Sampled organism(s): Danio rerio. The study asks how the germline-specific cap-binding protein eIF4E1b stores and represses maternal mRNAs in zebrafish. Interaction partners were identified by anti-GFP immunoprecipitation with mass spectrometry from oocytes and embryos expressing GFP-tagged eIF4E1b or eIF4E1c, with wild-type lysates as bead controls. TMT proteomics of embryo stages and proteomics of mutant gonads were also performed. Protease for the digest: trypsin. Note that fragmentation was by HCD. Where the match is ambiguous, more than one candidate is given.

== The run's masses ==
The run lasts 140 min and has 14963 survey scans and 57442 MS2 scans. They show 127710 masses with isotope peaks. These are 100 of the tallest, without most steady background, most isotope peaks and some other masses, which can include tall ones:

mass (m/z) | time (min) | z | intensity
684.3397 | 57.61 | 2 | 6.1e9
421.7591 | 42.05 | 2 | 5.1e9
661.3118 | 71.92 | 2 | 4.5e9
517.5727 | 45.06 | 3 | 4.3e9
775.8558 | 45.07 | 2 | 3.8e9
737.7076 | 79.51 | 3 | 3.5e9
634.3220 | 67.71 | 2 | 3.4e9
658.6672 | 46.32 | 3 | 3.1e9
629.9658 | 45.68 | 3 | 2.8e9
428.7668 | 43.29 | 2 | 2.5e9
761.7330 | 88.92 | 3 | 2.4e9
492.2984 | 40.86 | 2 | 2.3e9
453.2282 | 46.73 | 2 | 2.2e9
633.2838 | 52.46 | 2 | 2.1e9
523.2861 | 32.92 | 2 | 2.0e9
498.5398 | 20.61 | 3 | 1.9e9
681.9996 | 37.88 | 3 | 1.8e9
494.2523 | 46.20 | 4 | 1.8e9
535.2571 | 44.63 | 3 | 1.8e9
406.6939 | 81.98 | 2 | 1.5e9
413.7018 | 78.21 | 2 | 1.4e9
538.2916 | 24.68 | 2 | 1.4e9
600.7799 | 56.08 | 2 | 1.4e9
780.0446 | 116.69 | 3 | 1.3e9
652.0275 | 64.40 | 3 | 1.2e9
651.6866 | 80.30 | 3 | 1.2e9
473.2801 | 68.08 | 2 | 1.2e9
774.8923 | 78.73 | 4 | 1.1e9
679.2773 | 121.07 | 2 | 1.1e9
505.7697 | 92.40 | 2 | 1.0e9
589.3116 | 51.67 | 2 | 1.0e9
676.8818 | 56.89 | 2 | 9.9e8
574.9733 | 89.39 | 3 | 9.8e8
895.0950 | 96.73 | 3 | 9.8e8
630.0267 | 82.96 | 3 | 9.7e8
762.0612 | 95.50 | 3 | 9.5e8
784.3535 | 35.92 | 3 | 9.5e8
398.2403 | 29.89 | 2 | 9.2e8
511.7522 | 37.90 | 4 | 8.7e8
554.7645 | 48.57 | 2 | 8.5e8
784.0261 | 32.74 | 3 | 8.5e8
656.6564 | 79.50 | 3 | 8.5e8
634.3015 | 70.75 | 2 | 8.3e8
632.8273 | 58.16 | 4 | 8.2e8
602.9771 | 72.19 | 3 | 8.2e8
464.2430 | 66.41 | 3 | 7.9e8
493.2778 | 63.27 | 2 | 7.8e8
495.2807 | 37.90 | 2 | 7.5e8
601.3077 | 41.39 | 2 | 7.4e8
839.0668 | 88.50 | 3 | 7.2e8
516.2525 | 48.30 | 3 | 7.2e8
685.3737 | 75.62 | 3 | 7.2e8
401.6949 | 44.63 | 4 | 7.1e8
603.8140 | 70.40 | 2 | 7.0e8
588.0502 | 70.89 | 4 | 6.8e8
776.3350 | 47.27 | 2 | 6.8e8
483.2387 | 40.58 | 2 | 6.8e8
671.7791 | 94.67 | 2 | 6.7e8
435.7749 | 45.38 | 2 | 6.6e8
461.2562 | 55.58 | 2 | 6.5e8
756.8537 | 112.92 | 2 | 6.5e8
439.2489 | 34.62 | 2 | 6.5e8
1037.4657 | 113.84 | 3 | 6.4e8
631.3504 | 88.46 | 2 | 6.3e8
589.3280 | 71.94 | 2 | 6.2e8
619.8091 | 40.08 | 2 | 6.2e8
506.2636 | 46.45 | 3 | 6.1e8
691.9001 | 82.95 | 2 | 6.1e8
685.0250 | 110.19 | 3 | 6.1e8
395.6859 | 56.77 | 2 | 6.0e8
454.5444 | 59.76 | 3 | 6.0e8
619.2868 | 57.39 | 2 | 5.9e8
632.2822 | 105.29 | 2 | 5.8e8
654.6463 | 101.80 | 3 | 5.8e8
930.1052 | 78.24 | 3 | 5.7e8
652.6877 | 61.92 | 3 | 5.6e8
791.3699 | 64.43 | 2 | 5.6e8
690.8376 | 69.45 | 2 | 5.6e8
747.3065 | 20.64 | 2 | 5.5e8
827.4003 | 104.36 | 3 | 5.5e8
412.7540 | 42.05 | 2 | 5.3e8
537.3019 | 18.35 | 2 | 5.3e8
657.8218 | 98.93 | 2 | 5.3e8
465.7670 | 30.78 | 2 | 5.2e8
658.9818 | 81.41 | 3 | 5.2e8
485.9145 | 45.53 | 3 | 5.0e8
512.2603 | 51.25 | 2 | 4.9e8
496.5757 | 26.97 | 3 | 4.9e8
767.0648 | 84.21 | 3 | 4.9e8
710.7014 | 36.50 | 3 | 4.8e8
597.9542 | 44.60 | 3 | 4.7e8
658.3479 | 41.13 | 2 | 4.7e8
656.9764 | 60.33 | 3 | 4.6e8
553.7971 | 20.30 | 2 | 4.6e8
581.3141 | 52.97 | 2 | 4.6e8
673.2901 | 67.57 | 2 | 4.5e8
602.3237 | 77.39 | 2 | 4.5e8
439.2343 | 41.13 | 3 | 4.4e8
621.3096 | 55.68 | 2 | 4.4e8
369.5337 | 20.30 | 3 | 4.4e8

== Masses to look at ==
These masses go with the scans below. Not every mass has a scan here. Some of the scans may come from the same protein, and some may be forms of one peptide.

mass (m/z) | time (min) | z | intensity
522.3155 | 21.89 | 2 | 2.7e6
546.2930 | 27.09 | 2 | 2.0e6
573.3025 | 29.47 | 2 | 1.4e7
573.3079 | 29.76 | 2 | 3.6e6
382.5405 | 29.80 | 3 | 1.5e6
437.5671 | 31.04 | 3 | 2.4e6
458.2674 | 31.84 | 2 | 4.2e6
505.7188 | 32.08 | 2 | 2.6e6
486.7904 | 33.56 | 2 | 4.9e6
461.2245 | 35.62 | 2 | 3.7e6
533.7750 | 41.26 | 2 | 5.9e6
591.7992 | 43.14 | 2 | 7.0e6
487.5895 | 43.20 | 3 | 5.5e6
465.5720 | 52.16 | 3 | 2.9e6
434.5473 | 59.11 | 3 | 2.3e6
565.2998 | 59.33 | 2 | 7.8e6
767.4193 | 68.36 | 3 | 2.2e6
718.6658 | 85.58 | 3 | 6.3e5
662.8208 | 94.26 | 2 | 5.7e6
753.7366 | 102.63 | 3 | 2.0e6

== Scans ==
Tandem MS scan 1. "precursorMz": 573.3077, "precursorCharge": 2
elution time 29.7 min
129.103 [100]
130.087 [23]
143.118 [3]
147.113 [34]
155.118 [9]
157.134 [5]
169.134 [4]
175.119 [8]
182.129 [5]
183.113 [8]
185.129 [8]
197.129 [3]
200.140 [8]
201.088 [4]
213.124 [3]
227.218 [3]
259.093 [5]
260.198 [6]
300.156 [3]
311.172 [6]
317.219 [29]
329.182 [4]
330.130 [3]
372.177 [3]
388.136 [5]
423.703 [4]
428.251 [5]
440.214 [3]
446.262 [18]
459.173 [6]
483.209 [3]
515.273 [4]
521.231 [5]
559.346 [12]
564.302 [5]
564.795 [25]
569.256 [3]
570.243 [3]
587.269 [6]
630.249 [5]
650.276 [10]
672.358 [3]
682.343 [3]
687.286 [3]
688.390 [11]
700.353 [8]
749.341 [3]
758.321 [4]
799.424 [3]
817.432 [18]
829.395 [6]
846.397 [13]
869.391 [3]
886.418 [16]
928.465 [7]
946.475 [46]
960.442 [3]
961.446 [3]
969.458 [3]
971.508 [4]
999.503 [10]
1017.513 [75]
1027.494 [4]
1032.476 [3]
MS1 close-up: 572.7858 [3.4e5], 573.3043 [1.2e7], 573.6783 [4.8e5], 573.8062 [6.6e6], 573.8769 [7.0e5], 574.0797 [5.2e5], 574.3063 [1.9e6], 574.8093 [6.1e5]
What each peak is: y1-H2O = 129.103 | y1-NH3 = 130.087 | y1 = 147.113 | b2-H2O = 182.129 | b2-NH3 = 183.113 | b2 = 200.140 | int. AE = 201.088 | int. EE = 259.093 | y2 = 260.198 | int. IEG = 300.156 | b3-H2O = 311.172 | y3 = 317.219 | b3 = 329.182 | int. AEE = 330.130 | int. EEI = 372.177 | int. EEE = 388.136 | y4-H2O = 428.251 | b4-H2O = 440.214 | y4 = 446.262 | int. AEEE = 459.173 | y5 = 559.346 | parent-H2O++ = 564.302 | parent-NH3++ = 564.795 | b5-H2O = 569.256 | b5-NH3 = 570.243 | b5 = 587.269 | a6 = 672.358 | b6-H2O = 682.343 | y6 = 688.390 | b6 = 700.353 | y7-H2O = 799.424 | y7 = 817.432 | b7 = 829.395 | b8-NH3 = 869.391 | b8 = 886.418 | y8-H2O = 928.465 | y8 = 946.475 | a9 = 971.508 | b9 = 999.503 | y9 = 1017.513
Potential peptides: {"KAEEEIEGLK": 0.99}
From: Si:dkey-87o1.2 (si:dkey-87o1.2, F8W378)

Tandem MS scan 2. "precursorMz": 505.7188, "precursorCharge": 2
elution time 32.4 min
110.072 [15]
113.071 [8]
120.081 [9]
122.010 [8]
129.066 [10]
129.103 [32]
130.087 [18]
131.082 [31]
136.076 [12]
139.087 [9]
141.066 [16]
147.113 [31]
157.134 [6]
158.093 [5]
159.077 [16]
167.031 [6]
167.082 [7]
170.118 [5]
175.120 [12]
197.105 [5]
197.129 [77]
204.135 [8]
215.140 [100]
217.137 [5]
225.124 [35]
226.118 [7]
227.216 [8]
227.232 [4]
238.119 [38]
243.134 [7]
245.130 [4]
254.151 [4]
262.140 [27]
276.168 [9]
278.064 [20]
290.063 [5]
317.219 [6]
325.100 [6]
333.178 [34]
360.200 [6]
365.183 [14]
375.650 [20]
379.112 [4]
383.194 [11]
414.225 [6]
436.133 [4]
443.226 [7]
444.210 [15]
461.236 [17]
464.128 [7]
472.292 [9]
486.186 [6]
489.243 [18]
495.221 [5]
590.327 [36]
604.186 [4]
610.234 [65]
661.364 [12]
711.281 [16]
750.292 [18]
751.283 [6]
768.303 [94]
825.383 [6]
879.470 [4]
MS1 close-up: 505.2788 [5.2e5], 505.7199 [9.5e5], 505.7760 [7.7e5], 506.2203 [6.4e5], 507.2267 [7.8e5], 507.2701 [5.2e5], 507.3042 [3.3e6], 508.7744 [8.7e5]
What each peak is: y1-H2O = 129.103 | y1-NH3 = 130.087 | int. GT-CO = 131.082 | int. GT-H2O = 141.066 | y1 = 147.113 | int. GT = 159.077 | a2 = 215.140 | b2-H2O = 225.124 | b2 = 243.134 | y2 = 262.140 | int. C[+45.9877]Q = 278.064 | y3 = 333.178 | y7-H2O++ = 375.650 | int. TC[+45.9877]Q = 379.112 | b4-H2O = 383.194 | int. GTC[+45.9877]Q = 436.133 | y4-H2O = 443.226 | y4-NH3 = 444.210 | y4 = 461.236 | int. C[+45.9877]QAD = 464.128 | y5 = 610.234 | y6 = 711.281 | y7-H2O = 750.292 | y7-NH3 = 751.283 | y7 = 768.303
Potential peptides: {"ELGTC[+45.9877]QADK": 0.90}
From: Si:dkey-87o1.2 (si:dkey-87o1.2, F8W378)

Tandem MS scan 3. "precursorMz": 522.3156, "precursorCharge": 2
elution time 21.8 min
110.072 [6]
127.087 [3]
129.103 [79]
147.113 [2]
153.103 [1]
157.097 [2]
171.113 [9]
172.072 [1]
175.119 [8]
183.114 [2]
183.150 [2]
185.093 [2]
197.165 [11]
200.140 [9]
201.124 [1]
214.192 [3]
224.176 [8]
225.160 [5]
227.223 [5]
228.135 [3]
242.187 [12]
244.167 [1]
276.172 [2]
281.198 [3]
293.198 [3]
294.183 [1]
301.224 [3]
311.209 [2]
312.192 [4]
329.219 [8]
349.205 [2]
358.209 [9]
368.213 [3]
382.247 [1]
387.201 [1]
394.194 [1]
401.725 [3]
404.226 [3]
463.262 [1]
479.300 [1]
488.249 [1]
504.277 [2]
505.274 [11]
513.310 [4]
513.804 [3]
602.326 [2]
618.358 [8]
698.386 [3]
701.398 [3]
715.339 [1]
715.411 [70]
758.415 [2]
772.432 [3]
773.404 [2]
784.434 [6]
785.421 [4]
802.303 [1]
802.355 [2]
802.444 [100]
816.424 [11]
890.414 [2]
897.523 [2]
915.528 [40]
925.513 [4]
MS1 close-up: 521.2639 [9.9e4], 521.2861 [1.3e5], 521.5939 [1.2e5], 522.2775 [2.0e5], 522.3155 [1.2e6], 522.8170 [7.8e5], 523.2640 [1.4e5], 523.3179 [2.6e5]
What each peak is: int. SP-CO = 157.097 | y1 = 175.119 | int. LS-H2O = 183.114 | int. SP = 185.093 | int. LS = 201.124 | a2 = 214.192 | b2-H2O = 224.176 | b2-NH3 = 225.160 | b2 = 242.187 | a3 = 301.224 | b3-H2O = 311.209 | b3-NH3 = 312.192 | b3 = 329.219 | y6-H2O++ = 349.205 | y6++ = 358.209 | y3-NH3 = 387.201 | y7++ = 401.725 | y3 = 404.226 | y4-NH3 = 488.249 | y4 = 505.274 | parent-H2O++ = 513.310 | parent-NH3++ = 513.804 | y5 = 618.358 | y6-NH3 = 698.386 | y6 = 715.411 | y7-H2O = 784.434 | y7-NH3 = 785.421 | y7 = 802.444 | y8-H2O = 897.523 | y8 = 915.528
Potential peptides: {"KLSPLTTQR": 0.99}
From: Si:dkey-87o1.2 (si:dkey-87o1.2, F8W378)

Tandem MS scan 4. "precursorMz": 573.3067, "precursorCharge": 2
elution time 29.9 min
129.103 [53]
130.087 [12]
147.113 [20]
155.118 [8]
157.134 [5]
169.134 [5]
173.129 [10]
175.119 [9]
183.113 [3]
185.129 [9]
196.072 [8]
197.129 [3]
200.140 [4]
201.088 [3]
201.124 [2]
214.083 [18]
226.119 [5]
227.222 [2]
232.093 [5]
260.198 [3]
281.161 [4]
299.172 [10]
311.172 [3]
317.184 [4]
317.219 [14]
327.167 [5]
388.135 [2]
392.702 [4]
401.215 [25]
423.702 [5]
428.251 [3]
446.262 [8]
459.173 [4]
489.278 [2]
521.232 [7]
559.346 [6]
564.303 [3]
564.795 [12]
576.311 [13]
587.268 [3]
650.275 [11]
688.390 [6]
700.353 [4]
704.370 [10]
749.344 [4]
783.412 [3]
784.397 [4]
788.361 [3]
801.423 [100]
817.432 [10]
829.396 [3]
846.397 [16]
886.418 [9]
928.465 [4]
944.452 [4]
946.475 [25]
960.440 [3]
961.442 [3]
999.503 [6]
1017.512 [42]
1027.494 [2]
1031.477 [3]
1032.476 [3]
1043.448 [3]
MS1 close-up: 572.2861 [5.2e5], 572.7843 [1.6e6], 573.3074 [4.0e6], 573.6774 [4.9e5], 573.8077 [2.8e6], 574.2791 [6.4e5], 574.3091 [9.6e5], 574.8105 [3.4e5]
The same precursor as scan 1 and at about the same time. The peaks in common include scan 1's y2, y3, y4, y5, y6, y7, y8 and y9.
What each peak is: y1-H2O = 129.103 | y1-NH3 = 130.087 | y1 = 147.113 | b2-NH3 = 183.113 | b2 = 200.140 | y2 = 260.198 | b3-H2O = 311.172 | y3 = 317.219 | int. EEE = 388.135 | y4-H2O = 428.251 | y4 = 446.262 | int. AEEE = 459.173 | y5 = 559.346 | parent-H2O++ = 564.303 | parent-NH3++ = 564.795 | b5 = 587.268 | y6 = 688.390 | b6 = 700.353 | y7 = 817.432 | b7 = 829.396 | b8 = 886.418 | y8-H2O = 928.465 | y8 = 946.475 | b9 = 999.503 | y9 = 1017.512
Potential peptides: {"KAEEEIEGLK": 0.99}
From: Si:dkey-87o1.2 (si:dkey-87o1.2, F8W378)
Likely co-fragmented peptide: GSSIPQSSGGIR, charge 2, m/z 573.30; its peaks: y1 = 175.119 | b3 = 232.093 | y5 = 489.278 | y6 = 576.311 | y7 = 704.370 | y8 = 801.423

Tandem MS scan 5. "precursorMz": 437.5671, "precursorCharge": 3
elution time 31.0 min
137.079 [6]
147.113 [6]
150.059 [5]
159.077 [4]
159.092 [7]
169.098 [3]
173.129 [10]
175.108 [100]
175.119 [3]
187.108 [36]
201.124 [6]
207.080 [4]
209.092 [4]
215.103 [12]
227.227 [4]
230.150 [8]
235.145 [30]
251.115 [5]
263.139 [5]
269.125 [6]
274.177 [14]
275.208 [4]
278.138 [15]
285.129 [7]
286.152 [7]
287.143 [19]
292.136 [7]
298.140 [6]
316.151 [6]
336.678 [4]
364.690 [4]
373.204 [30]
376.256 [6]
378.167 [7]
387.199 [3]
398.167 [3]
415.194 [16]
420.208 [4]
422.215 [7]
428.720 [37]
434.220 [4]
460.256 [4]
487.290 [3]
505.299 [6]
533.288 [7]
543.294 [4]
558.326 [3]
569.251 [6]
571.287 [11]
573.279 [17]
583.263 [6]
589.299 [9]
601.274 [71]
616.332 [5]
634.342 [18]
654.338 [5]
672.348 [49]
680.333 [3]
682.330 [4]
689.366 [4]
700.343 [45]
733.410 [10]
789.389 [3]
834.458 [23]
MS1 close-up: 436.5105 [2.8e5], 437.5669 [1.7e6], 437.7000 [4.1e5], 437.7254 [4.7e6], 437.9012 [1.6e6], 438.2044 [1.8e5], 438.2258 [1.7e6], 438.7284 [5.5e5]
What each peak is: y1 = 147.113 | a2 = 235.145 | b2 = 263.139 | y2 = 275.208 | y3 = 376.256 | b3 = 378.167 | y4-H2O = 487.290 | y4 = 505.299 | y5-H2O = 616.332 | y5 = 634.342 | y6 = 733.410 | y7 = 834.458
Potential peptides: {"YVDVTVEETKK": 0.99}
From: Si:dkey-87o1.2 (si:dkey-87o1.2, F8W378)

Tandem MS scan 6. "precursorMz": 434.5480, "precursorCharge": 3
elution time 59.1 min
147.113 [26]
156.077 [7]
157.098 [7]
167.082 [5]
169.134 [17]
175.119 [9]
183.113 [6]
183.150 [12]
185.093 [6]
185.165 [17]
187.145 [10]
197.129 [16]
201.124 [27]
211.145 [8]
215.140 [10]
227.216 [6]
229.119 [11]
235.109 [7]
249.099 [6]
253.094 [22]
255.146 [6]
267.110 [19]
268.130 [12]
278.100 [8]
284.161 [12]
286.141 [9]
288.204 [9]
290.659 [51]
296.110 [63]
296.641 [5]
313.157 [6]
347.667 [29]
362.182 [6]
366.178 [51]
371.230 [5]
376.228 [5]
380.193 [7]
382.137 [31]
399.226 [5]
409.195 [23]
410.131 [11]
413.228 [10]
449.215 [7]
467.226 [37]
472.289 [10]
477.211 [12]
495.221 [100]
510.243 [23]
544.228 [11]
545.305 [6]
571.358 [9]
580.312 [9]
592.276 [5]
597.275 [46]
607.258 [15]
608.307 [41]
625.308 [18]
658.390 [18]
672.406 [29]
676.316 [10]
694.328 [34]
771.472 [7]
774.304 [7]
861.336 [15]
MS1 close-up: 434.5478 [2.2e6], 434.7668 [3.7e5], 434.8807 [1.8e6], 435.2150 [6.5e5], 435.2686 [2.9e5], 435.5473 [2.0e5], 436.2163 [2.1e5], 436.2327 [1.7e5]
What each peak is: y1 = 147.113 | int. PS-CO = 157.098 | int. PS-H2O = 167.082 | int. IP-CO = 183.150 | int. PS = 185.093 | int. TL-CO = 187.145 | int. TL-H2O = 197.129 | a2 = 201.124 | int. IP = 211.145 | int. TL = 215.140 | b2 = 229.119 | int. HE-H2O = 249.099 | int. DH = 253.094 | int. HE = 267.110 | int. PST-H2O = 268.130 | y2-H2O = 278.100 | int. PST = 286.141 | y2 = 296.110 | y6++ = 347.667 | int. HEI-H2O = 362.182 | b3 = 366.178 | int. HEI = 380.193 | int. DHE = 382.137 | int. IPST = 399.226 | y3 = 409.195 | a4 = 467.226 | b4-H2O = 477.211 | b4 = 495.221 | y4 = 510.243 | a5 = 580.312 | y5 = 597.275 | b5 = 608.307 | y6-H2O = 676.316 | y6 = 694.328
Potential peptides: {"LDHEIPSTLC[+45.9877]K": 0.90}
From: Uncharacterized protein LOC556628 precursor (wu:fd14f12, A0A0R4ID77)

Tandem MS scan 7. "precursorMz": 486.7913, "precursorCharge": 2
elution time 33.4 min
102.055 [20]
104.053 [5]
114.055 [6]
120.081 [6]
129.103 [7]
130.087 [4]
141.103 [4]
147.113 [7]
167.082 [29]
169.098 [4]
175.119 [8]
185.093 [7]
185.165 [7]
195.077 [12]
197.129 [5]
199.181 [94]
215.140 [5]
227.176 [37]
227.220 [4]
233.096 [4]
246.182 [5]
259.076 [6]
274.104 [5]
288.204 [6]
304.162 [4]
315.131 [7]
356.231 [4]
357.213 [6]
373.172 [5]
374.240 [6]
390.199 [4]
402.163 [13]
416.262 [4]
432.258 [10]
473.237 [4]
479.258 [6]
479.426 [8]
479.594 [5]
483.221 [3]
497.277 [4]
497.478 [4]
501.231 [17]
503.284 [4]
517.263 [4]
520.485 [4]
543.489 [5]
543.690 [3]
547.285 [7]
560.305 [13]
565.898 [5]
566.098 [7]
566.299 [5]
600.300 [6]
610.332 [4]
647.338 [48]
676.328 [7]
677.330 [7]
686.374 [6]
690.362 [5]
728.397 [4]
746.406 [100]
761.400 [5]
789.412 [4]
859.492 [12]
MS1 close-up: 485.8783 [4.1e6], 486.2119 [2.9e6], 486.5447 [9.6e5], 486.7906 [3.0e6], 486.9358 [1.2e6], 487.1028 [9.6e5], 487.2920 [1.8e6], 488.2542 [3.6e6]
What each peak is: Imm-E = 102.055 | y1-H2O = 129.103 | y1-NH3 = 130.087 | y1 = 147.113 | a2 = 199.181 | b2 = 227.176 | y2 = 246.182 | int. SGE = 274.104 | int. GEQ = 315.131 | y3-H2O = 356.231 | y3-NH3 = 357.213 | int. VSGE = 373.172 | y3 = 374.240 | int. SGEQ = 402.163 | y4 = 503.284 | y5 = 560.305 | y6 = 647.338 | y7-H2O = 728.397 | y7 = 746.406 | y8 = 859.492
Potential peptides: {"IIVSGEQVK": 0.99}
From: Si:dkey-87o1.2 (si:dkey-87o1.2, F8W378)
Likely co-fragmented peptide: EMEM(+15.99)ELEDERK, charge 3, m/z 485.54; its peaks: y3 = 432.258 | y4 = 547.285 | y5 = 676.328 | y6 = 789.412

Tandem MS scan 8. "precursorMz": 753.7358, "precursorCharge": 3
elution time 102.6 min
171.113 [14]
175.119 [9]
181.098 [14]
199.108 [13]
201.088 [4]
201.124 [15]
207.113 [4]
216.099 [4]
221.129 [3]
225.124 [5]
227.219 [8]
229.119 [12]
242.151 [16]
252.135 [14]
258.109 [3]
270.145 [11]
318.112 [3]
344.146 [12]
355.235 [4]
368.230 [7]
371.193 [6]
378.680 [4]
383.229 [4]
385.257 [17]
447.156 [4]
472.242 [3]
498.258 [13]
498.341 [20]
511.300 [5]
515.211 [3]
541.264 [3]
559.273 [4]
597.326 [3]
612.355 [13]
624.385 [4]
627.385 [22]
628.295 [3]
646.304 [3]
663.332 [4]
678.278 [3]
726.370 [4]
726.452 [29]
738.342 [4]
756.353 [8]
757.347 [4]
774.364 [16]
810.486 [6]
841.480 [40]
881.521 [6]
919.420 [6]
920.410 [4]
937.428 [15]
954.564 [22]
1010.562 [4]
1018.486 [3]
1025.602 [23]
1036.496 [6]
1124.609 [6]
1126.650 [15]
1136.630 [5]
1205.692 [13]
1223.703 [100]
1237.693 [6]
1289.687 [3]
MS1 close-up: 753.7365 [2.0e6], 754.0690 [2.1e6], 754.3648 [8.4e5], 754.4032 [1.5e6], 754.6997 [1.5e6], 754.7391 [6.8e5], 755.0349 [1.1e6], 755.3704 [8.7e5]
What each peak is: int. PT-CO = 171.113 | y1 = 175.119 | int. PT-H2O = 181.098 | int. PT = 199.108 | int. LD-CO = 201.124 | int. SQ = 216.099 | b2-NH3 = 225.124 | int. LD = 229.119 | b2 = 242.151 | int. PTA-H2O = 252.135 | int. QE = 258.109 | int. PTA = 270.145 | int. DVE = 344.146 | y3-NH3 = 368.230 | b3 = 371.193 | int. PTAL = 383.229 | y3 = 385.257 | b4 = 472.242 | int. PTALD = 498.258 | y4 = 498.341 | b5-H2O = 541.264 | b5 = 559.273 | int. PTALDV = 597.326 | y11++ = 612.355 | y5 = 627.385 | b6-H2O = 628.295 | b6 = 646.304 | y6 = 726.452 | b7-H2O = 756.353 | b7 = 774.364 | y7 = 841.480 | b8-H2O = 919.420 | b8-NH3 = 920.410 | b8 = 937.428 | y8 = 954.564 | b9-H2O = 1018.486 | y9 = 1025.602 | b9 = 1036.496 | y10 = 1126.650 | y11-H2O = 1205.692 | y11 = 1223.703
Potential peptides: {"LQETSSQYVPTALDVELPLR": 0.99}
From: Uncharacterized protein LOC556628 precursor (wu:fd14f12, A0A0R4ID77)

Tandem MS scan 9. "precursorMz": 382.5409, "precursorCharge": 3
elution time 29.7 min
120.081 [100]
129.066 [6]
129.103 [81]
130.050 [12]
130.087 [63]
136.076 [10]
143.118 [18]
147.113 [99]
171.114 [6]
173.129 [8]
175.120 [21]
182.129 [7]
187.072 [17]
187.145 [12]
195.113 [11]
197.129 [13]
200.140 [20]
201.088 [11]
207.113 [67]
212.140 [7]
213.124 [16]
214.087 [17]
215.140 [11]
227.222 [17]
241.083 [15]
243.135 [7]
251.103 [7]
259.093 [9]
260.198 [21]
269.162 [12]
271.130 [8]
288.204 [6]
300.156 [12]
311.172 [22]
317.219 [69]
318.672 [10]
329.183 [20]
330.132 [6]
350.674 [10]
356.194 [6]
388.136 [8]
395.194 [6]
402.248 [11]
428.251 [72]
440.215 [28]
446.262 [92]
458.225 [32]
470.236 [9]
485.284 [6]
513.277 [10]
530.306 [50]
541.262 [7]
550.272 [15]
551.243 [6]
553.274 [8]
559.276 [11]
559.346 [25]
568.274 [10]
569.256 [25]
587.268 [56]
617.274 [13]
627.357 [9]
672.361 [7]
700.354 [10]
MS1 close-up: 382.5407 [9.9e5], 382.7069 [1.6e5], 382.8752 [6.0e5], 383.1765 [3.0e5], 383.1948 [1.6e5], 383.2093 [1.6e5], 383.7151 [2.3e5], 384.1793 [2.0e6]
The same neutral mass as scan 1, at another charge and at about the same time. The peaks in common include scan 1's b3, b5, b6, y1, y2, y3, y4 and y5.
What each peak is: y1-H2O = 129.103 | y1-NH3 = 130.087 | int. GL-CO = 143.118 | y1 = 147.113 | int. GL = 171.114 | b2-H2O = 182.129 | int. EG = 187.072 | b2 = 200.140 | int. AE = 201.088 | int. EI-CO = 215.140 | int. EE-H2O = 241.083 | int. EI = 243.135 | int. EE = 259.093 | y2 = 260.198 | int. IEG = 300.156 | b3-H2O = 311.172 | y3 = 317.219 | b3 = 329.183 | int. AEE = 330.132 | int. EEE = 388.136 | y4-H2O = 428.251 | b4-H2O = 440.215 | y4 = 446.262 | b4 = 458.225 | a5 = 559.276 | y5 = 559.346 | b5-H2O = 569.256 | b5 = 587.268 | a6 = 672.361 | b6 = 700.354
Potential peptides: {"KAEEEIEGLK": 0.99}
From: Si:dkey-87o1.2 (si:dkey-87o1.2, F8W378)

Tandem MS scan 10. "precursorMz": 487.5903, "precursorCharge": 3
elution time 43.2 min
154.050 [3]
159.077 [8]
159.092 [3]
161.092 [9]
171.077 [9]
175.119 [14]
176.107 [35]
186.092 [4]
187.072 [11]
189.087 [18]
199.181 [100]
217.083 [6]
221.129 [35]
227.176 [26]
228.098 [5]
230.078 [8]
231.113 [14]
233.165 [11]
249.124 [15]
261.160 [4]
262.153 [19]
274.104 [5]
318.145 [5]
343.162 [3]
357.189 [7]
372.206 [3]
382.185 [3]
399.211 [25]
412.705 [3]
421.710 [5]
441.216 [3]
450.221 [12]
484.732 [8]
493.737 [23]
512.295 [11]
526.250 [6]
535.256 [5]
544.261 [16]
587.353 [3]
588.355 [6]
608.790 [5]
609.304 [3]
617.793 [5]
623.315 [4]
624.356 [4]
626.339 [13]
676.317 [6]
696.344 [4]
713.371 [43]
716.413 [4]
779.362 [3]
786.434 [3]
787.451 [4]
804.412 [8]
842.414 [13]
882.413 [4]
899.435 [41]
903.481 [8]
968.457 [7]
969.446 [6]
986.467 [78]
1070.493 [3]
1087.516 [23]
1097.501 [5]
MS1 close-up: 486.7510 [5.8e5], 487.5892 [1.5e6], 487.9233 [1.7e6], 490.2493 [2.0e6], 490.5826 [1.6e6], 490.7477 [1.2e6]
What each peak is: int. GE-CO = 159.077 | int. TS-CO = 161.092 | int. TS-H2O = 171.077 | y1 = 175.119 | int. GE = 187.072 | int. TS = 189.087 | a2 = 199.181 | int. ES = 217.083 | int. FT-CO = 221.129 | b2 = 227.176 | int. FT-H2O = 231.113 | int. IF-CO = 233.165 | int. FT = 249.124 | int. IF = 261.160 | y2 = 262.153 | int. SGE = 274.104 | y6++ = 357.189 | y3-NH3 = 382.185 | y3 = 399.211 | y7-H2O++ = 412.705 | y7++ = 421.710 | y8-H2O++ = 441.216 | y8++ = 450.221 | y9-H2O++ = 484.732 | y9++ = 493.737 | y4 = 512.295 | y10-H2O++ = 535.256 | y10++ = 544.261 | y11-H2O++ = 608.790 | y11++ = 617.793 | y5 = 626.339 | y6-NH3 = 696.344 | y6 = 713.371 | y7 = 842.414 | y8-NH3 = 882.413 | y8 = 899.435 | y9-H2O = 968.457 | y9-NH3 = 969.446 | y9 = 986.467 | y10-NH3 = 1070.493 | y10 = 1087.516
Potential peptides: {"IIFTSGESNLHSR": 0.99}
From: Si:dkey-87o1.2 (si:dkey-87o1.2, F8W378)

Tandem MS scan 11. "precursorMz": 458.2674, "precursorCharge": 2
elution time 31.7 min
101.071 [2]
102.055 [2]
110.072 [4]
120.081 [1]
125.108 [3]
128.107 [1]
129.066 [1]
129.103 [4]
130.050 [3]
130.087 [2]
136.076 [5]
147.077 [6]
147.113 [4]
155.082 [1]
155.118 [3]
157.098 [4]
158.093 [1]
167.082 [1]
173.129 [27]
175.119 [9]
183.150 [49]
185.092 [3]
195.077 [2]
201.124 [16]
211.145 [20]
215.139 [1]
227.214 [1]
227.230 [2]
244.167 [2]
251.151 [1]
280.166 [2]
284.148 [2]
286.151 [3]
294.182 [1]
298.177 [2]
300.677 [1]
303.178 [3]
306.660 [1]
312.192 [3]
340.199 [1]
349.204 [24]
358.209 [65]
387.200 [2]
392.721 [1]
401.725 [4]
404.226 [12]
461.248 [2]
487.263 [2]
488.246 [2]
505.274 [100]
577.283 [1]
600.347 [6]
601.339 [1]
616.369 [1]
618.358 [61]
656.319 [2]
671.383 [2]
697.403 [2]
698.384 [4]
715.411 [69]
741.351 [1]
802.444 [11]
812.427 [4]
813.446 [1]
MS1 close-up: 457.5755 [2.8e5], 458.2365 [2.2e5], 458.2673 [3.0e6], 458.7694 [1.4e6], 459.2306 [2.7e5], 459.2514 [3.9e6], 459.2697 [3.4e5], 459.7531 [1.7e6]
Against scan 3, this peptide measures about 128.10 Da lighter. The peaks in common include that scan's y1, y3, y4, y5, y6, y6++, y7 and y7++. Moved by the same mass: scan 3's b3 to 201.124 (b2 here).
What each peak is: Imm-Q = 101.071 | int. SP-CO = 157.098 | y1-NH3 = 158.093 | int. SP-H2O = 167.082 | a2 = 173.129 | y1 = 175.119 | int. PL-CO = 183.150 | int. SP = 185.092 | b2 = 201.124 | int. PL = 211.145 | int. LT = 215.139 | b3-H2O = 280.166 | y2-NH3 = 286.151 | int. PLT-H2O = 294.182 | b3 = 298.177 | y5-H2O++ = 300.677 | y2 = 303.178 | int. PLT = 312.192 | y6-H2O++ = 349.204 | y6++ = 358.209 | y3-NH3 = 387.200 | y7-H2O++ = 392.721 | y7++ = 401.725 | y3 = 404.226 | y4-H2O = 487.263 | y4-NH3 = 488.246 | y4 = 505.274 | y5-H2O = 600.347 | y5 = 618.358 | y6-H2O = 697.403 | y6-NH3 = 698.384 | y6 = 715.411 | y7 = 802.444
Potential peptides: {"LSPLTTQR": 0.99}
From: Si:dkey-87o1.2 (si:dkey-87o1.2, F8W378)

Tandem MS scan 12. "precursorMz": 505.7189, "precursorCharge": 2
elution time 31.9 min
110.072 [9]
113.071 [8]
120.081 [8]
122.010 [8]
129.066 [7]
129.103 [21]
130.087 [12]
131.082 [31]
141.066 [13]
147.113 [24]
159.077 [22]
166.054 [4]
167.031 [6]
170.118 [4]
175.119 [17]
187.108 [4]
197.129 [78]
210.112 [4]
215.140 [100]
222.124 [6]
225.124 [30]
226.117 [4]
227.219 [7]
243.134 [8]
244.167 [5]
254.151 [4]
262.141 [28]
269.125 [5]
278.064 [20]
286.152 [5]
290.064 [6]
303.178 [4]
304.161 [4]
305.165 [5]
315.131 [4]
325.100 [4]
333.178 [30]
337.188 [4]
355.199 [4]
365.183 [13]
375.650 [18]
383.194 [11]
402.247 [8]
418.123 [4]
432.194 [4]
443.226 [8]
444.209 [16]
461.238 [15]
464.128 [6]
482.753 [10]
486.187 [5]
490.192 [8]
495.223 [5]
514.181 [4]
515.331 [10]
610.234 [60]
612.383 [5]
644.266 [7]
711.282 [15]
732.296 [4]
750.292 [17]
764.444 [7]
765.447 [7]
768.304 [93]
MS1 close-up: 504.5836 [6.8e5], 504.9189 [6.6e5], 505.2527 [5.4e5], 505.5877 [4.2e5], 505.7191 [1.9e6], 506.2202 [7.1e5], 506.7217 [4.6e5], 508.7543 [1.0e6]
Same precursor as scan 2. The peaks in common include that scan's b2, y1, y2, y3, y4, y5, y6 and y7.
What each peak is: y1-H2O = 129.103 | y1-NH3 = 130.087 | int. GT-CO = 131.082 | int. GT-H2O = 141.066 | y1 = 147.113 | int. GT = 159.077 | a2 = 215.140 | b2-H2O = 225.124 | b2 = 243.134 | y2 = 262.141 | int. C[+45.9877]Q = 278.064 | int. QAD = 315.131 | y3 = 333.178 | y7-H2O++ = 375.650 | b4-H2O = 383.194 | y8-H2O++ = 432.194 | y4-H2O = 443.226 | y4-NH3 = 444.209 | y4 = 461.238 | int. C[+45.9877]QAD = 464.128 | y5 = 610.234 | y6 = 711.282 | y7-H2O = 750.292 | y7 = 768.304
Potential peptides: {"ELGTC[+45.9877]QADK": 0.90}
From: Si:dkey-87o1.2 (si:dkey-87o1.2, F8W378)

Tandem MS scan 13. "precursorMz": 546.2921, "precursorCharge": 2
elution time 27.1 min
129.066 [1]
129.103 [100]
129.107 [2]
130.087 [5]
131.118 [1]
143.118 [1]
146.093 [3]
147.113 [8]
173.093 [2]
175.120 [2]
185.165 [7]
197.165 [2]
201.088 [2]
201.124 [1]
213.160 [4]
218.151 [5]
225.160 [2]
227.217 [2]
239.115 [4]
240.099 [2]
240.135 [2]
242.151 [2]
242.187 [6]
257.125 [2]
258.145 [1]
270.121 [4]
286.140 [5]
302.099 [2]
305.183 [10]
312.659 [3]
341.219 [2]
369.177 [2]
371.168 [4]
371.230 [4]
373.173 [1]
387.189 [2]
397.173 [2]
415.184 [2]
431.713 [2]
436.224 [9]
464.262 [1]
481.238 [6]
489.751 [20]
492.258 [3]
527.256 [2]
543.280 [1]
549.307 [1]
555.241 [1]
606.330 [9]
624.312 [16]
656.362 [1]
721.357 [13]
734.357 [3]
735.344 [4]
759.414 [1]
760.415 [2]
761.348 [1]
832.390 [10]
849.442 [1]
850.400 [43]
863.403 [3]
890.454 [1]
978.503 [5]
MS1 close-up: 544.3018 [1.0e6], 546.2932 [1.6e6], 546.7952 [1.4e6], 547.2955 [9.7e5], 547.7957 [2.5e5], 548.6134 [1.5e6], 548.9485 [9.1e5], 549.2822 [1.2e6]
What each peak is: y1-H2O = 129.103 | y1-NH3 = 130.087 | y1 = 147.113 | y2-NH3 = 201.124 | y2 = 218.151 | b2-NH3 = 225.160 | int. KE-H2O = 240.135 | b2 = 242.187 | int. KE = 258.145 | int. DGI = 286.140 | int. EDG = 302.099 | y3 = 305.183 | b3 = 371.230 | int. KED = 373.173 | int. EDGI = 415.184 | y4 = 436.224 | y9-NH3++ = 481.238 | y9++ = 489.751 | b5 = 543.280 | y5 = 549.307 | y6 = 606.330 | b6 = 656.362 | y7 = 721.357 | y8-H2O = 832.390 | y8 = 850.400 | y9 = 978.503
Potential peptides: {"LKEDGIMSAK": 0.99}
From: Si:dkey-87o1.2 (si:dkey-87o1.2, F8W378)

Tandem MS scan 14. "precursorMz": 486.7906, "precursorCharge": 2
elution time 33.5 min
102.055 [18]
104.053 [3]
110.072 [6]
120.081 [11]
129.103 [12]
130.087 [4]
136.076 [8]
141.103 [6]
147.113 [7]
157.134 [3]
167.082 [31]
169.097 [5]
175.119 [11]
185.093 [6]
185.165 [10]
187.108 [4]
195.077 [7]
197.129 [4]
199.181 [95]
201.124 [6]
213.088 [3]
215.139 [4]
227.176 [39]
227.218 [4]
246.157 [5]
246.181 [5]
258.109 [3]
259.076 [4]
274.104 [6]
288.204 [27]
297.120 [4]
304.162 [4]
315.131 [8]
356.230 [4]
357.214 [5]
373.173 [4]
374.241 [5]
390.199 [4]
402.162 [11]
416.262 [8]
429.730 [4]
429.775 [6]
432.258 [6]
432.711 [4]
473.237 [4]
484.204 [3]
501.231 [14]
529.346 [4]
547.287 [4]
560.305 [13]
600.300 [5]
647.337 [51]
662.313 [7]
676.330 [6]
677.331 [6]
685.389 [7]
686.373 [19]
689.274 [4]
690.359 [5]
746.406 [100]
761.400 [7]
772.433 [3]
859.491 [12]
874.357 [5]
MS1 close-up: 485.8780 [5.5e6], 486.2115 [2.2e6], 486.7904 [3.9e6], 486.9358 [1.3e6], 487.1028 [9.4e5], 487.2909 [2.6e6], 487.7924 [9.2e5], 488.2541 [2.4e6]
Same precursor as scan 7 and at about the same time. The peaks in common include scan 7's b2, y1, y2, y3, y5, y6, y7 and y8.
What each peak is: Imm-E = 102.055 | y1-H2O = 129.103 | y1-NH3 = 130.087 | y1 = 147.113 | int. VS-H2O = 169.097 | int. VS = 187.108 | a2 = 199.181 | b2 = 227.176 | y2 = 246.181 | int. EQ = 258.109 | int. SGE = 274.104 | int. GEQ-H2O = 297.120 | int. GEQ = 315.131 | y3-H2O = 356.230 | y3-NH3 = 357.214 | int. VSGE = 373.173 | y3 = 374.241 | int. SGEQ = 402.162 | y5 = 560.305 | y6 = 647.337 | y7 = 746.406 | y8 = 859.491
Potential peptides: {"IIVSGEQVK": 0.99}
From: Si:dkey-87o1.2 (si:dkey-87o1.2, F8W378)

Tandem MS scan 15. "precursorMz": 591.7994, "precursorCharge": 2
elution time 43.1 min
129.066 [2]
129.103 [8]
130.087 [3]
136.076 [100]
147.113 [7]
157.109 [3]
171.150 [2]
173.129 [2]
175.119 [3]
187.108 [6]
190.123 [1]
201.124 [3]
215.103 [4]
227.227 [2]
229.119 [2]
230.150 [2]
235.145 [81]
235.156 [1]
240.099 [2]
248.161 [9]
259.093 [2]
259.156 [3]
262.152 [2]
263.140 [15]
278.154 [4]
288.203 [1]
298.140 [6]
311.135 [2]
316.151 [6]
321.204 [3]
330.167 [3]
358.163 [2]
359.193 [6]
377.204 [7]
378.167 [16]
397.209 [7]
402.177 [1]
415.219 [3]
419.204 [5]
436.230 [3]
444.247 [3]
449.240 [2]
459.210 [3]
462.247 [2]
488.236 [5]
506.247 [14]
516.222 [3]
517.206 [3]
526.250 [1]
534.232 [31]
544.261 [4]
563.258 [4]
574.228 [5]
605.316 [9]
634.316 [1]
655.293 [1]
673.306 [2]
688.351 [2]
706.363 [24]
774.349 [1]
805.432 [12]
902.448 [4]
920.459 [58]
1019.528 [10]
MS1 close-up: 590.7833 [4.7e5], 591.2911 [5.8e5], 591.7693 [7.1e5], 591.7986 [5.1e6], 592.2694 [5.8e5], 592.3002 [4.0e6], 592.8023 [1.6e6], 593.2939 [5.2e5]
Against scan 5, the neutral mass is about 128.10 Da lighter. Shared peaks include that scan's b2, b3 and y1. Shifted by that mass: scan 5's y3 to 248.161 (y2 here), y4 to 377.204 (y3 here), y5 to 506.247 (y4 here), y6 to 605.316 (y5 here), y7 to 706.363 (y6 here).
What each peak is: y1-H2O = 129.103 | y1-NH3 = 130.087 | Imm-Y = 136.076 | y1 = 147.113 | int. VT-CO = 173.129 | int. VD-CO = 187.108 | int. VT = 201.124 | int. VD = 215.103 | int. VE = 229.119 | y2-H2O = 230.150 | a2 = 235.145 | y2 = 248.161 | int. EE = 259.093 | b2 = 263.140 | int. DVT-H2O = 298.140 | int. DVT = 316.151 | int. TVE = 330.167 | int. VEE = 358.163 | y3-H2O = 359.193 | y3 = 377.204 | b3 = 378.167 | int. VDVT = 415.219 | int. TVEE = 459.210 | y4-H2O = 488.236 | y4 = 506.247 | y5 = 605.316 | y6-H2O = 688.351 | y6 = 706.363 | y7 = 805.432 | y8-H2O = 902.448 | y8 = 920.459 | y9 = 1019.528
Potential peptides: {"YVDVTVEETK": 0.99}
From: Si:dkey-87o1.2 (si:dkey-87o1.2, F8W378)

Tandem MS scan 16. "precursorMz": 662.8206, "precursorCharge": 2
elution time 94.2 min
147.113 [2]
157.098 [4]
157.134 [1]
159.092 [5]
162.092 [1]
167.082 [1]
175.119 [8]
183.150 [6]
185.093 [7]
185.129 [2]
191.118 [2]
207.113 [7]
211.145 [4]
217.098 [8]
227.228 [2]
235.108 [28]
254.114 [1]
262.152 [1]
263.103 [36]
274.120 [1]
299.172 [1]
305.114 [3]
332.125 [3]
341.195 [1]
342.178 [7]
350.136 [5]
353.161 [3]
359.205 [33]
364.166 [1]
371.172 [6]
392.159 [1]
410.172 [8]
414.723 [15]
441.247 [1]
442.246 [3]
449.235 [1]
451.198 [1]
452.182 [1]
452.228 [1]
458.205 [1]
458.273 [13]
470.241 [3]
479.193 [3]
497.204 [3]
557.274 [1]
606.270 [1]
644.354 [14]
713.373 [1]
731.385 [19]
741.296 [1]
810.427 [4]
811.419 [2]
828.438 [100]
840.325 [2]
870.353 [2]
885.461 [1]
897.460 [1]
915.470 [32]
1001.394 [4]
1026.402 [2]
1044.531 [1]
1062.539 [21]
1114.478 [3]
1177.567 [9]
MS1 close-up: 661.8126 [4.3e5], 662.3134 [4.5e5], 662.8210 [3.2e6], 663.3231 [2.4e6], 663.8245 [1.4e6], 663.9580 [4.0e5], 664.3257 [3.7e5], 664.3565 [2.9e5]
What each peak is: int. SP-CO = 157.098 | Imm-W = 159.092 | int. SP-H2O = 167.082 | y1 = 175.119 | int. SP = 185.093 | a2 = 235.108 | y2 = 262.152 | b2 = 263.103 | int. SW = 274.120 | int. DFS-H2O = 332.125 | y3-H2O = 341.195 | y3-NH3 = 342.178 | int. DFS = 350.136 | int. PSW-H2O = 353.161 | y3 = 359.205 | int. PSW = 371.172 | b3-H2O = 392.159 | b3 = 410.172 | y7++ = 414.723 | y4-NH3 = 441.247 | y8-H2O++ = 449.235 | int. SPSW = 458.205 | y4 = 458.273 | int. PSWV = 470.241 | b4-H2O = 479.193 | b4 = 497.204 | y5 = 644.354 | y6-H2O = 713.373 | y6 = 731.385 | y7-H2O = 810.427 | y7-NH3 = 811.419 | y7 = 828.438 | y8-H2O = 897.460 | y8 = 915.470 | y9-H2O = 1044.531 | y9 = 1062.539 | y10 = 1177.567
Potential peptides: {"FDFSPSWVPSR": 0.99}
From: Uncharacterized protein LOC556628 precursor (wu:fd14f12, A0A0R4ID77)

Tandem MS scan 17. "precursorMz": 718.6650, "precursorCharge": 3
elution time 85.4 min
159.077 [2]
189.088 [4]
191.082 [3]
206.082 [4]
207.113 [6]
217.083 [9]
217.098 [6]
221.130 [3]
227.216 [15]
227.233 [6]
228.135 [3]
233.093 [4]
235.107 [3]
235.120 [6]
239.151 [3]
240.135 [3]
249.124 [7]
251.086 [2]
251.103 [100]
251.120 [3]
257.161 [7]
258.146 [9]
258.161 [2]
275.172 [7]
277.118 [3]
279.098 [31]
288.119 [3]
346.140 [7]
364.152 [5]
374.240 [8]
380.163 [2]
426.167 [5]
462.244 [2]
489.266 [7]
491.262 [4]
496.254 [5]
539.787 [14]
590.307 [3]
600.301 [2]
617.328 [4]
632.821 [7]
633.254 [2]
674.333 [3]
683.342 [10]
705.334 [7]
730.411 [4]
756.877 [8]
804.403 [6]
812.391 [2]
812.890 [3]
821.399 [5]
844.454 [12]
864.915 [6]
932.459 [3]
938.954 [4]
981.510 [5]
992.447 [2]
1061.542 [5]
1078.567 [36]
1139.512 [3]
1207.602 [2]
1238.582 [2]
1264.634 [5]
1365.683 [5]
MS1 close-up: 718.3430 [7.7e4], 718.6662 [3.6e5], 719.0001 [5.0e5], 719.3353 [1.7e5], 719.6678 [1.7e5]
What each peak is: int. TG = 159.077 | int. SE-CO = 189.088 | int. FS-CO = 207.113 | int. SE = 217.083 | int. FS-H2O = 217.098 | int. FT-CO = 221.130 | int. NL = 228.135 | int. FS = 235.107 | int. PH = 235.120 | int. FT = 249.124 | a2 = 251.103 | y2-H2O = 257.161 | y2-NH3 = 258.146 | y2 = 275.172 | int. EF = 277.118 | b2 = 279.098 | int. TGE = 288.119 | int. FSE-H2O = 346.140 | int. FSE = 364.152 | y3 = 374.240 | b3 = 426.167 | int. PHNL = 462.244 | y4 = 489.266 | y8++ = 491.262 | y9++ = 539.787 | int. PHNLQ = 590.307 | y5-NH3 = 600.301 | y5 = 617.328 | y11++ = 632.821 | y12-H2O++ = 674.333 | y12++ = 683.342 | int. PHNLQD = 705.334 | y6 = 730.411 | y13++ = 756.877 | y14-H2O++ = 812.391 | y14-NH3++ = 812.890 | y14++ = 821.399 | y7 = 844.454 | y15++ = 864.915 | y8 = 981.510 | y9-NH3 = 1061.542 | y9 = 1078.567 | y10 = 1207.602 | y11 = 1264.634 | y12 = 1365.683
Potential peptides: {"DYFSEFTGEPHNLQDVQK": 0.99}
From: Gna13a protein (gna13a, Q4VBH5)

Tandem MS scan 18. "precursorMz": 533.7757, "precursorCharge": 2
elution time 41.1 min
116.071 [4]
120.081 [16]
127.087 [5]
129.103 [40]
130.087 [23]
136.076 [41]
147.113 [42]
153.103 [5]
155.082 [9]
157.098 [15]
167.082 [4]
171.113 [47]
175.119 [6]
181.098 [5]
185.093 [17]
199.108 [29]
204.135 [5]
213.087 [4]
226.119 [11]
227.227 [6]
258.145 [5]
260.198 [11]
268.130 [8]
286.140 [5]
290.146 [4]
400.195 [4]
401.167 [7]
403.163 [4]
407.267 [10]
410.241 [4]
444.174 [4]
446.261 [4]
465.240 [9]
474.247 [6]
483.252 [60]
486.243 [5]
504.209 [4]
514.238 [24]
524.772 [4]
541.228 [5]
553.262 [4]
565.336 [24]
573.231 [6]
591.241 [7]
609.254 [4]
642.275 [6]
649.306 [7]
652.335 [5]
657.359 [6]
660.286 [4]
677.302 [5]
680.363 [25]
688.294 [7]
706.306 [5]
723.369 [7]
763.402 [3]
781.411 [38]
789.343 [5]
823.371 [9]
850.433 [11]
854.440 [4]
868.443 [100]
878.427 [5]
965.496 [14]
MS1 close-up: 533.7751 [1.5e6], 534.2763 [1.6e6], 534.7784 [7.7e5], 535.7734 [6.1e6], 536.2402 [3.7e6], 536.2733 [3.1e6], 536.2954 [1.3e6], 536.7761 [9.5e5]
What each peak is: Imm-F = 120.081 | y1-H2O = 129.103 | y1-NH3 = 130.087 | y1 = 147.113 | int. PS-CO = 157.098 | int. PS-H2O = 167.082 | a2 = 171.113 | b2-H2O = 181.098 | int. PS = 185.093 | b2 = 199.108 | a3 = 258.145 | y2 = 260.198 | b3-H2O = 268.130 | b3 = 286.140 | int. PSTD = 401.167 | y3 = 407.267 | y9-H2O++ = 474.247 | y9++ = 483.252 | parent-H2O++ = 524.772 | b6-H2O = 541.228 | y5 = 565.336 | b7-H2O = 642.275 | b7 = 660.286 | y6 = 680.363 | y7-H2O = 763.402 | y7 = 781.411 | b8-H2O = 789.343 | y8-H2O = 850.433 | y8 = 868.443 | y9 = 965.496
Potential peptides: {"TPSTDGTFIK": 0.99}
From: Uncharacterized protein LOC556628 precursor (wu:fd14f12, A0A0R4ID77)

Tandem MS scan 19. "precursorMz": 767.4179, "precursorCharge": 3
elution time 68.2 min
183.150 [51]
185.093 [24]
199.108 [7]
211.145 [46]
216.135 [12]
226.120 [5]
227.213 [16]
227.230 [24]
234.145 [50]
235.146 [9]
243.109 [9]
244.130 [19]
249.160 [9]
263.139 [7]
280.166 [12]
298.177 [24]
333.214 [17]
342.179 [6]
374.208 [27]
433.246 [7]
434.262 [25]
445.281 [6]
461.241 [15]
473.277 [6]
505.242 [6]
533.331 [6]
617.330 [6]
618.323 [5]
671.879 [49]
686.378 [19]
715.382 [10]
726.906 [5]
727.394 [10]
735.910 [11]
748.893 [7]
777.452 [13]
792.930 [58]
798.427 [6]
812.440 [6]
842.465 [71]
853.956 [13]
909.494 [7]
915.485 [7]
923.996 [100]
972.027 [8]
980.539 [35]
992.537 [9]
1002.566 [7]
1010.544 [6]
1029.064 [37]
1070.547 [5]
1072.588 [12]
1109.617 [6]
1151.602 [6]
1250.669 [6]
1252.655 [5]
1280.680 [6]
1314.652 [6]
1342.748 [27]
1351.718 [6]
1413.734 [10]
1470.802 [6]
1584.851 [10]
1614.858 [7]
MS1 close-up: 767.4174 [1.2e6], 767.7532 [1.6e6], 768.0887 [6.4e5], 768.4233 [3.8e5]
What each peak is: int. PL-CO = 183.150 | int. SP = 185.093 | int. PL = 211.145 | a3 = 216.135 | b3-H2O = 226.120 | y2 = 234.145 | int. YV-CO = 235.146 | int. NQ = 243.109 | b3 = 244.130 | int. YV = 263.139 | int. SPL-H2O = 280.166 | int. SPL = 298.177 | y3 = 333.214 | int. VNQ = 342.179 | int. PLY = 374.208 | y4 = 434.262 | int. SPLY = 461.241 | int. PLYV = 473.277 | int. YVNQ = 505.242 | y5 = 533.331 | b6 = 617.330 | y12++ = 671.879 | y18+++ = 686.378 | int. PLYVNQ = 715.382 | y13-H2O++ = 726.906 | y13-NH3++ = 727.394 | y13++ = 735.910 | y7 = 777.452 | y14++ = 792.930 | y15++ = 842.465 | y16-NH3++ = 915.485 | y16++ = 923.996 | y17-NH3++ = 972.027 | y17++ = 980.539 | y9 = 1002.566 | y18++ = 1029.064 | y19++ = 1072.588 | b12-H2O = 1280.680 | y12 = 1342.748 | y13 = 1470.802 | y14 = 1584.851
Potential peptides: {"GVSPLYVNQPSRPQPFVTVSK": 0.99}
From: Uncharacterized protein LOC556628 precursor (wu:fd14f12, A0A0R4ID77)

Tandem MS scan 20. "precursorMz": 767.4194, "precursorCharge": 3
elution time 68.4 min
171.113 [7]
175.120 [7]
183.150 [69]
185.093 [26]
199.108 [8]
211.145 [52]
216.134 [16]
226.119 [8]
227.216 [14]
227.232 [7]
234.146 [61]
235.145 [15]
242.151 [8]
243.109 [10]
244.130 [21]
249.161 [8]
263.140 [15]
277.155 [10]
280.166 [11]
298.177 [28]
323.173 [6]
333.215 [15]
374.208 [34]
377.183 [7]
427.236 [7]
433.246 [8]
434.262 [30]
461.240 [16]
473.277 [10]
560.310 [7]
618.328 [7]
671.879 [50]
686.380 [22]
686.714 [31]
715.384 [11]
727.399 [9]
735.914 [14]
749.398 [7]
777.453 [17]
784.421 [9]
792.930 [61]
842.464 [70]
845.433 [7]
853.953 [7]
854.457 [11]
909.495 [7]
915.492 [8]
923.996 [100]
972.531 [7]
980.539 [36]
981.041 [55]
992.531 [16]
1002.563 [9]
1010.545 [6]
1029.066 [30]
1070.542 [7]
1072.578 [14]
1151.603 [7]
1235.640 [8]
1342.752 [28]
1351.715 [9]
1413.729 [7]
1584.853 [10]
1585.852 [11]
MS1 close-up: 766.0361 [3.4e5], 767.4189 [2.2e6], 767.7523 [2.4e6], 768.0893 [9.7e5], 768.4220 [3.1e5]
Same precursor as scan 19 and at about the same time. Recurring here: that scan's y14, y14++, y15++, y16++, y17++, y18++, y18+++ and y19++.
What each peak is: int. PL-CO = 183.150 | int. SP = 185.093 | int. PL = 211.145 | a3 = 216.134 | b3-H2O = 226.119 | y2 = 234.146 | int. YV-CO = 235.145 | int. NQ = 243.109 | b3 = 244.130 | int. LY-CO = 249.161 | int. YV = 263.140 | int. LY = 277.155 | int. SPL-H2O = 280.166 | int. SPL = 298.177 | b4-H2O = 323.173 | y3 = 333.215 | int. PLY = 374.208 | int. YVN = 377.183 | y4 = 434.262 | int. SPLY = 461.240 | int. PLYV = 473.277 | y12++ = 671.879 | y18+++ = 686.380 | y18+++ 13C = 686.714 | int. PLYVNQ = 715.384 | y13-NH3++ = 727.399 | y13++ = 735.914 | y7 = 777.453 | y14-NH3++ = 784.421 | y14++ = 792.930 | y15++ = 842.464 | y16-NH3++ = 915.492 | y16++ = 923.996 | y17++ = 980.539 | y17++ 13C = 981.041 | y9 = 1002.563 | y18++ = 1029.066 | y19++ = 1072.578 | y12 = 1342.752 | y14 = 1584.853 | y14 13C = 1585.852
Potential peptides: {"GVSPLYVNQPSRPQPFVTVSK": 0.99}
From: Uncharacterized protein LOC556628 precursor (wu:fd14f12, A0A0R4ID77)

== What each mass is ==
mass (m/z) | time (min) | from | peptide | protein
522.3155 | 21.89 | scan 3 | KLSPLTTQR | si:dkey-87o1.2
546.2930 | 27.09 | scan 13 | LKEDGIMSAK | si:dkey-87o1.2
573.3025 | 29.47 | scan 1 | KAEEEIEGLK | si:dkey-87o1.2
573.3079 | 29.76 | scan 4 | KAEEEIEGLK | si:dkey-87o1.2
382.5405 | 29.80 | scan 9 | KAEEEIEGLK | si:dkey-87o1.2
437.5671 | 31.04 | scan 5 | YVDVTVEETKK | si:dkey-87o1.2
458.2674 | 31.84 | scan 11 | LSPLTTQR | si:dkey-87o1.2
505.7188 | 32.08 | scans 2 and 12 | ELGTC[+45.9877]QADK | si:dkey-87o1.2
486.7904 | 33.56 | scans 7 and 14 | IIVSGEQVK | si:dkey-87o1.2
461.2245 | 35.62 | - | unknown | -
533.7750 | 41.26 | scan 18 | TPSTDGTFIK | wu:fd14f12
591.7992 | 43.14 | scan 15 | YVDVTVEETK | si:dkey-87o1.2
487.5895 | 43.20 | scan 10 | IIFTSGESNLHSR | si:dkey-87o1.2
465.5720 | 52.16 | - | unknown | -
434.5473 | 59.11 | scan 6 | LDHEIPSTLC[+45.9877]K | wu:fd14f12
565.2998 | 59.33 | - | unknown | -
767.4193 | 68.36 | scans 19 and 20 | GVSPLYVNQPSRPQPFVTVSK | wu:fd14f12
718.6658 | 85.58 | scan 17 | DYFSEFTGEPHNLQDVQK | gna13a
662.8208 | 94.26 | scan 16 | FDFSPSWVPSR | wu:fd14f12
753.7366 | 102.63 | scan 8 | LQETSSQYVPTALDVELPLR | wu:fd14f12

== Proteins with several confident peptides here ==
- Scans 1, 2, 3, 4, 5, 7, 9, 10, 11, 12, 13, 14 and 15: 9 peptides of Si:dkey-87o1.2 (si:dkey-87o1.2, F8W378). These scans cover residues 5-17, 61-79, 88-96, 116-124, 151-160 and 173-183 of its 189 residues.
- Scans 6, 8, 16, 18, 19 and 20: 5 peptides of Uncharacterized protein LOC556628 precursor (wu:fd14f12, A0A0R4ID77). These scans cover residues 168-178, 181-191, 652-672 and 751-780 of its 968 residues.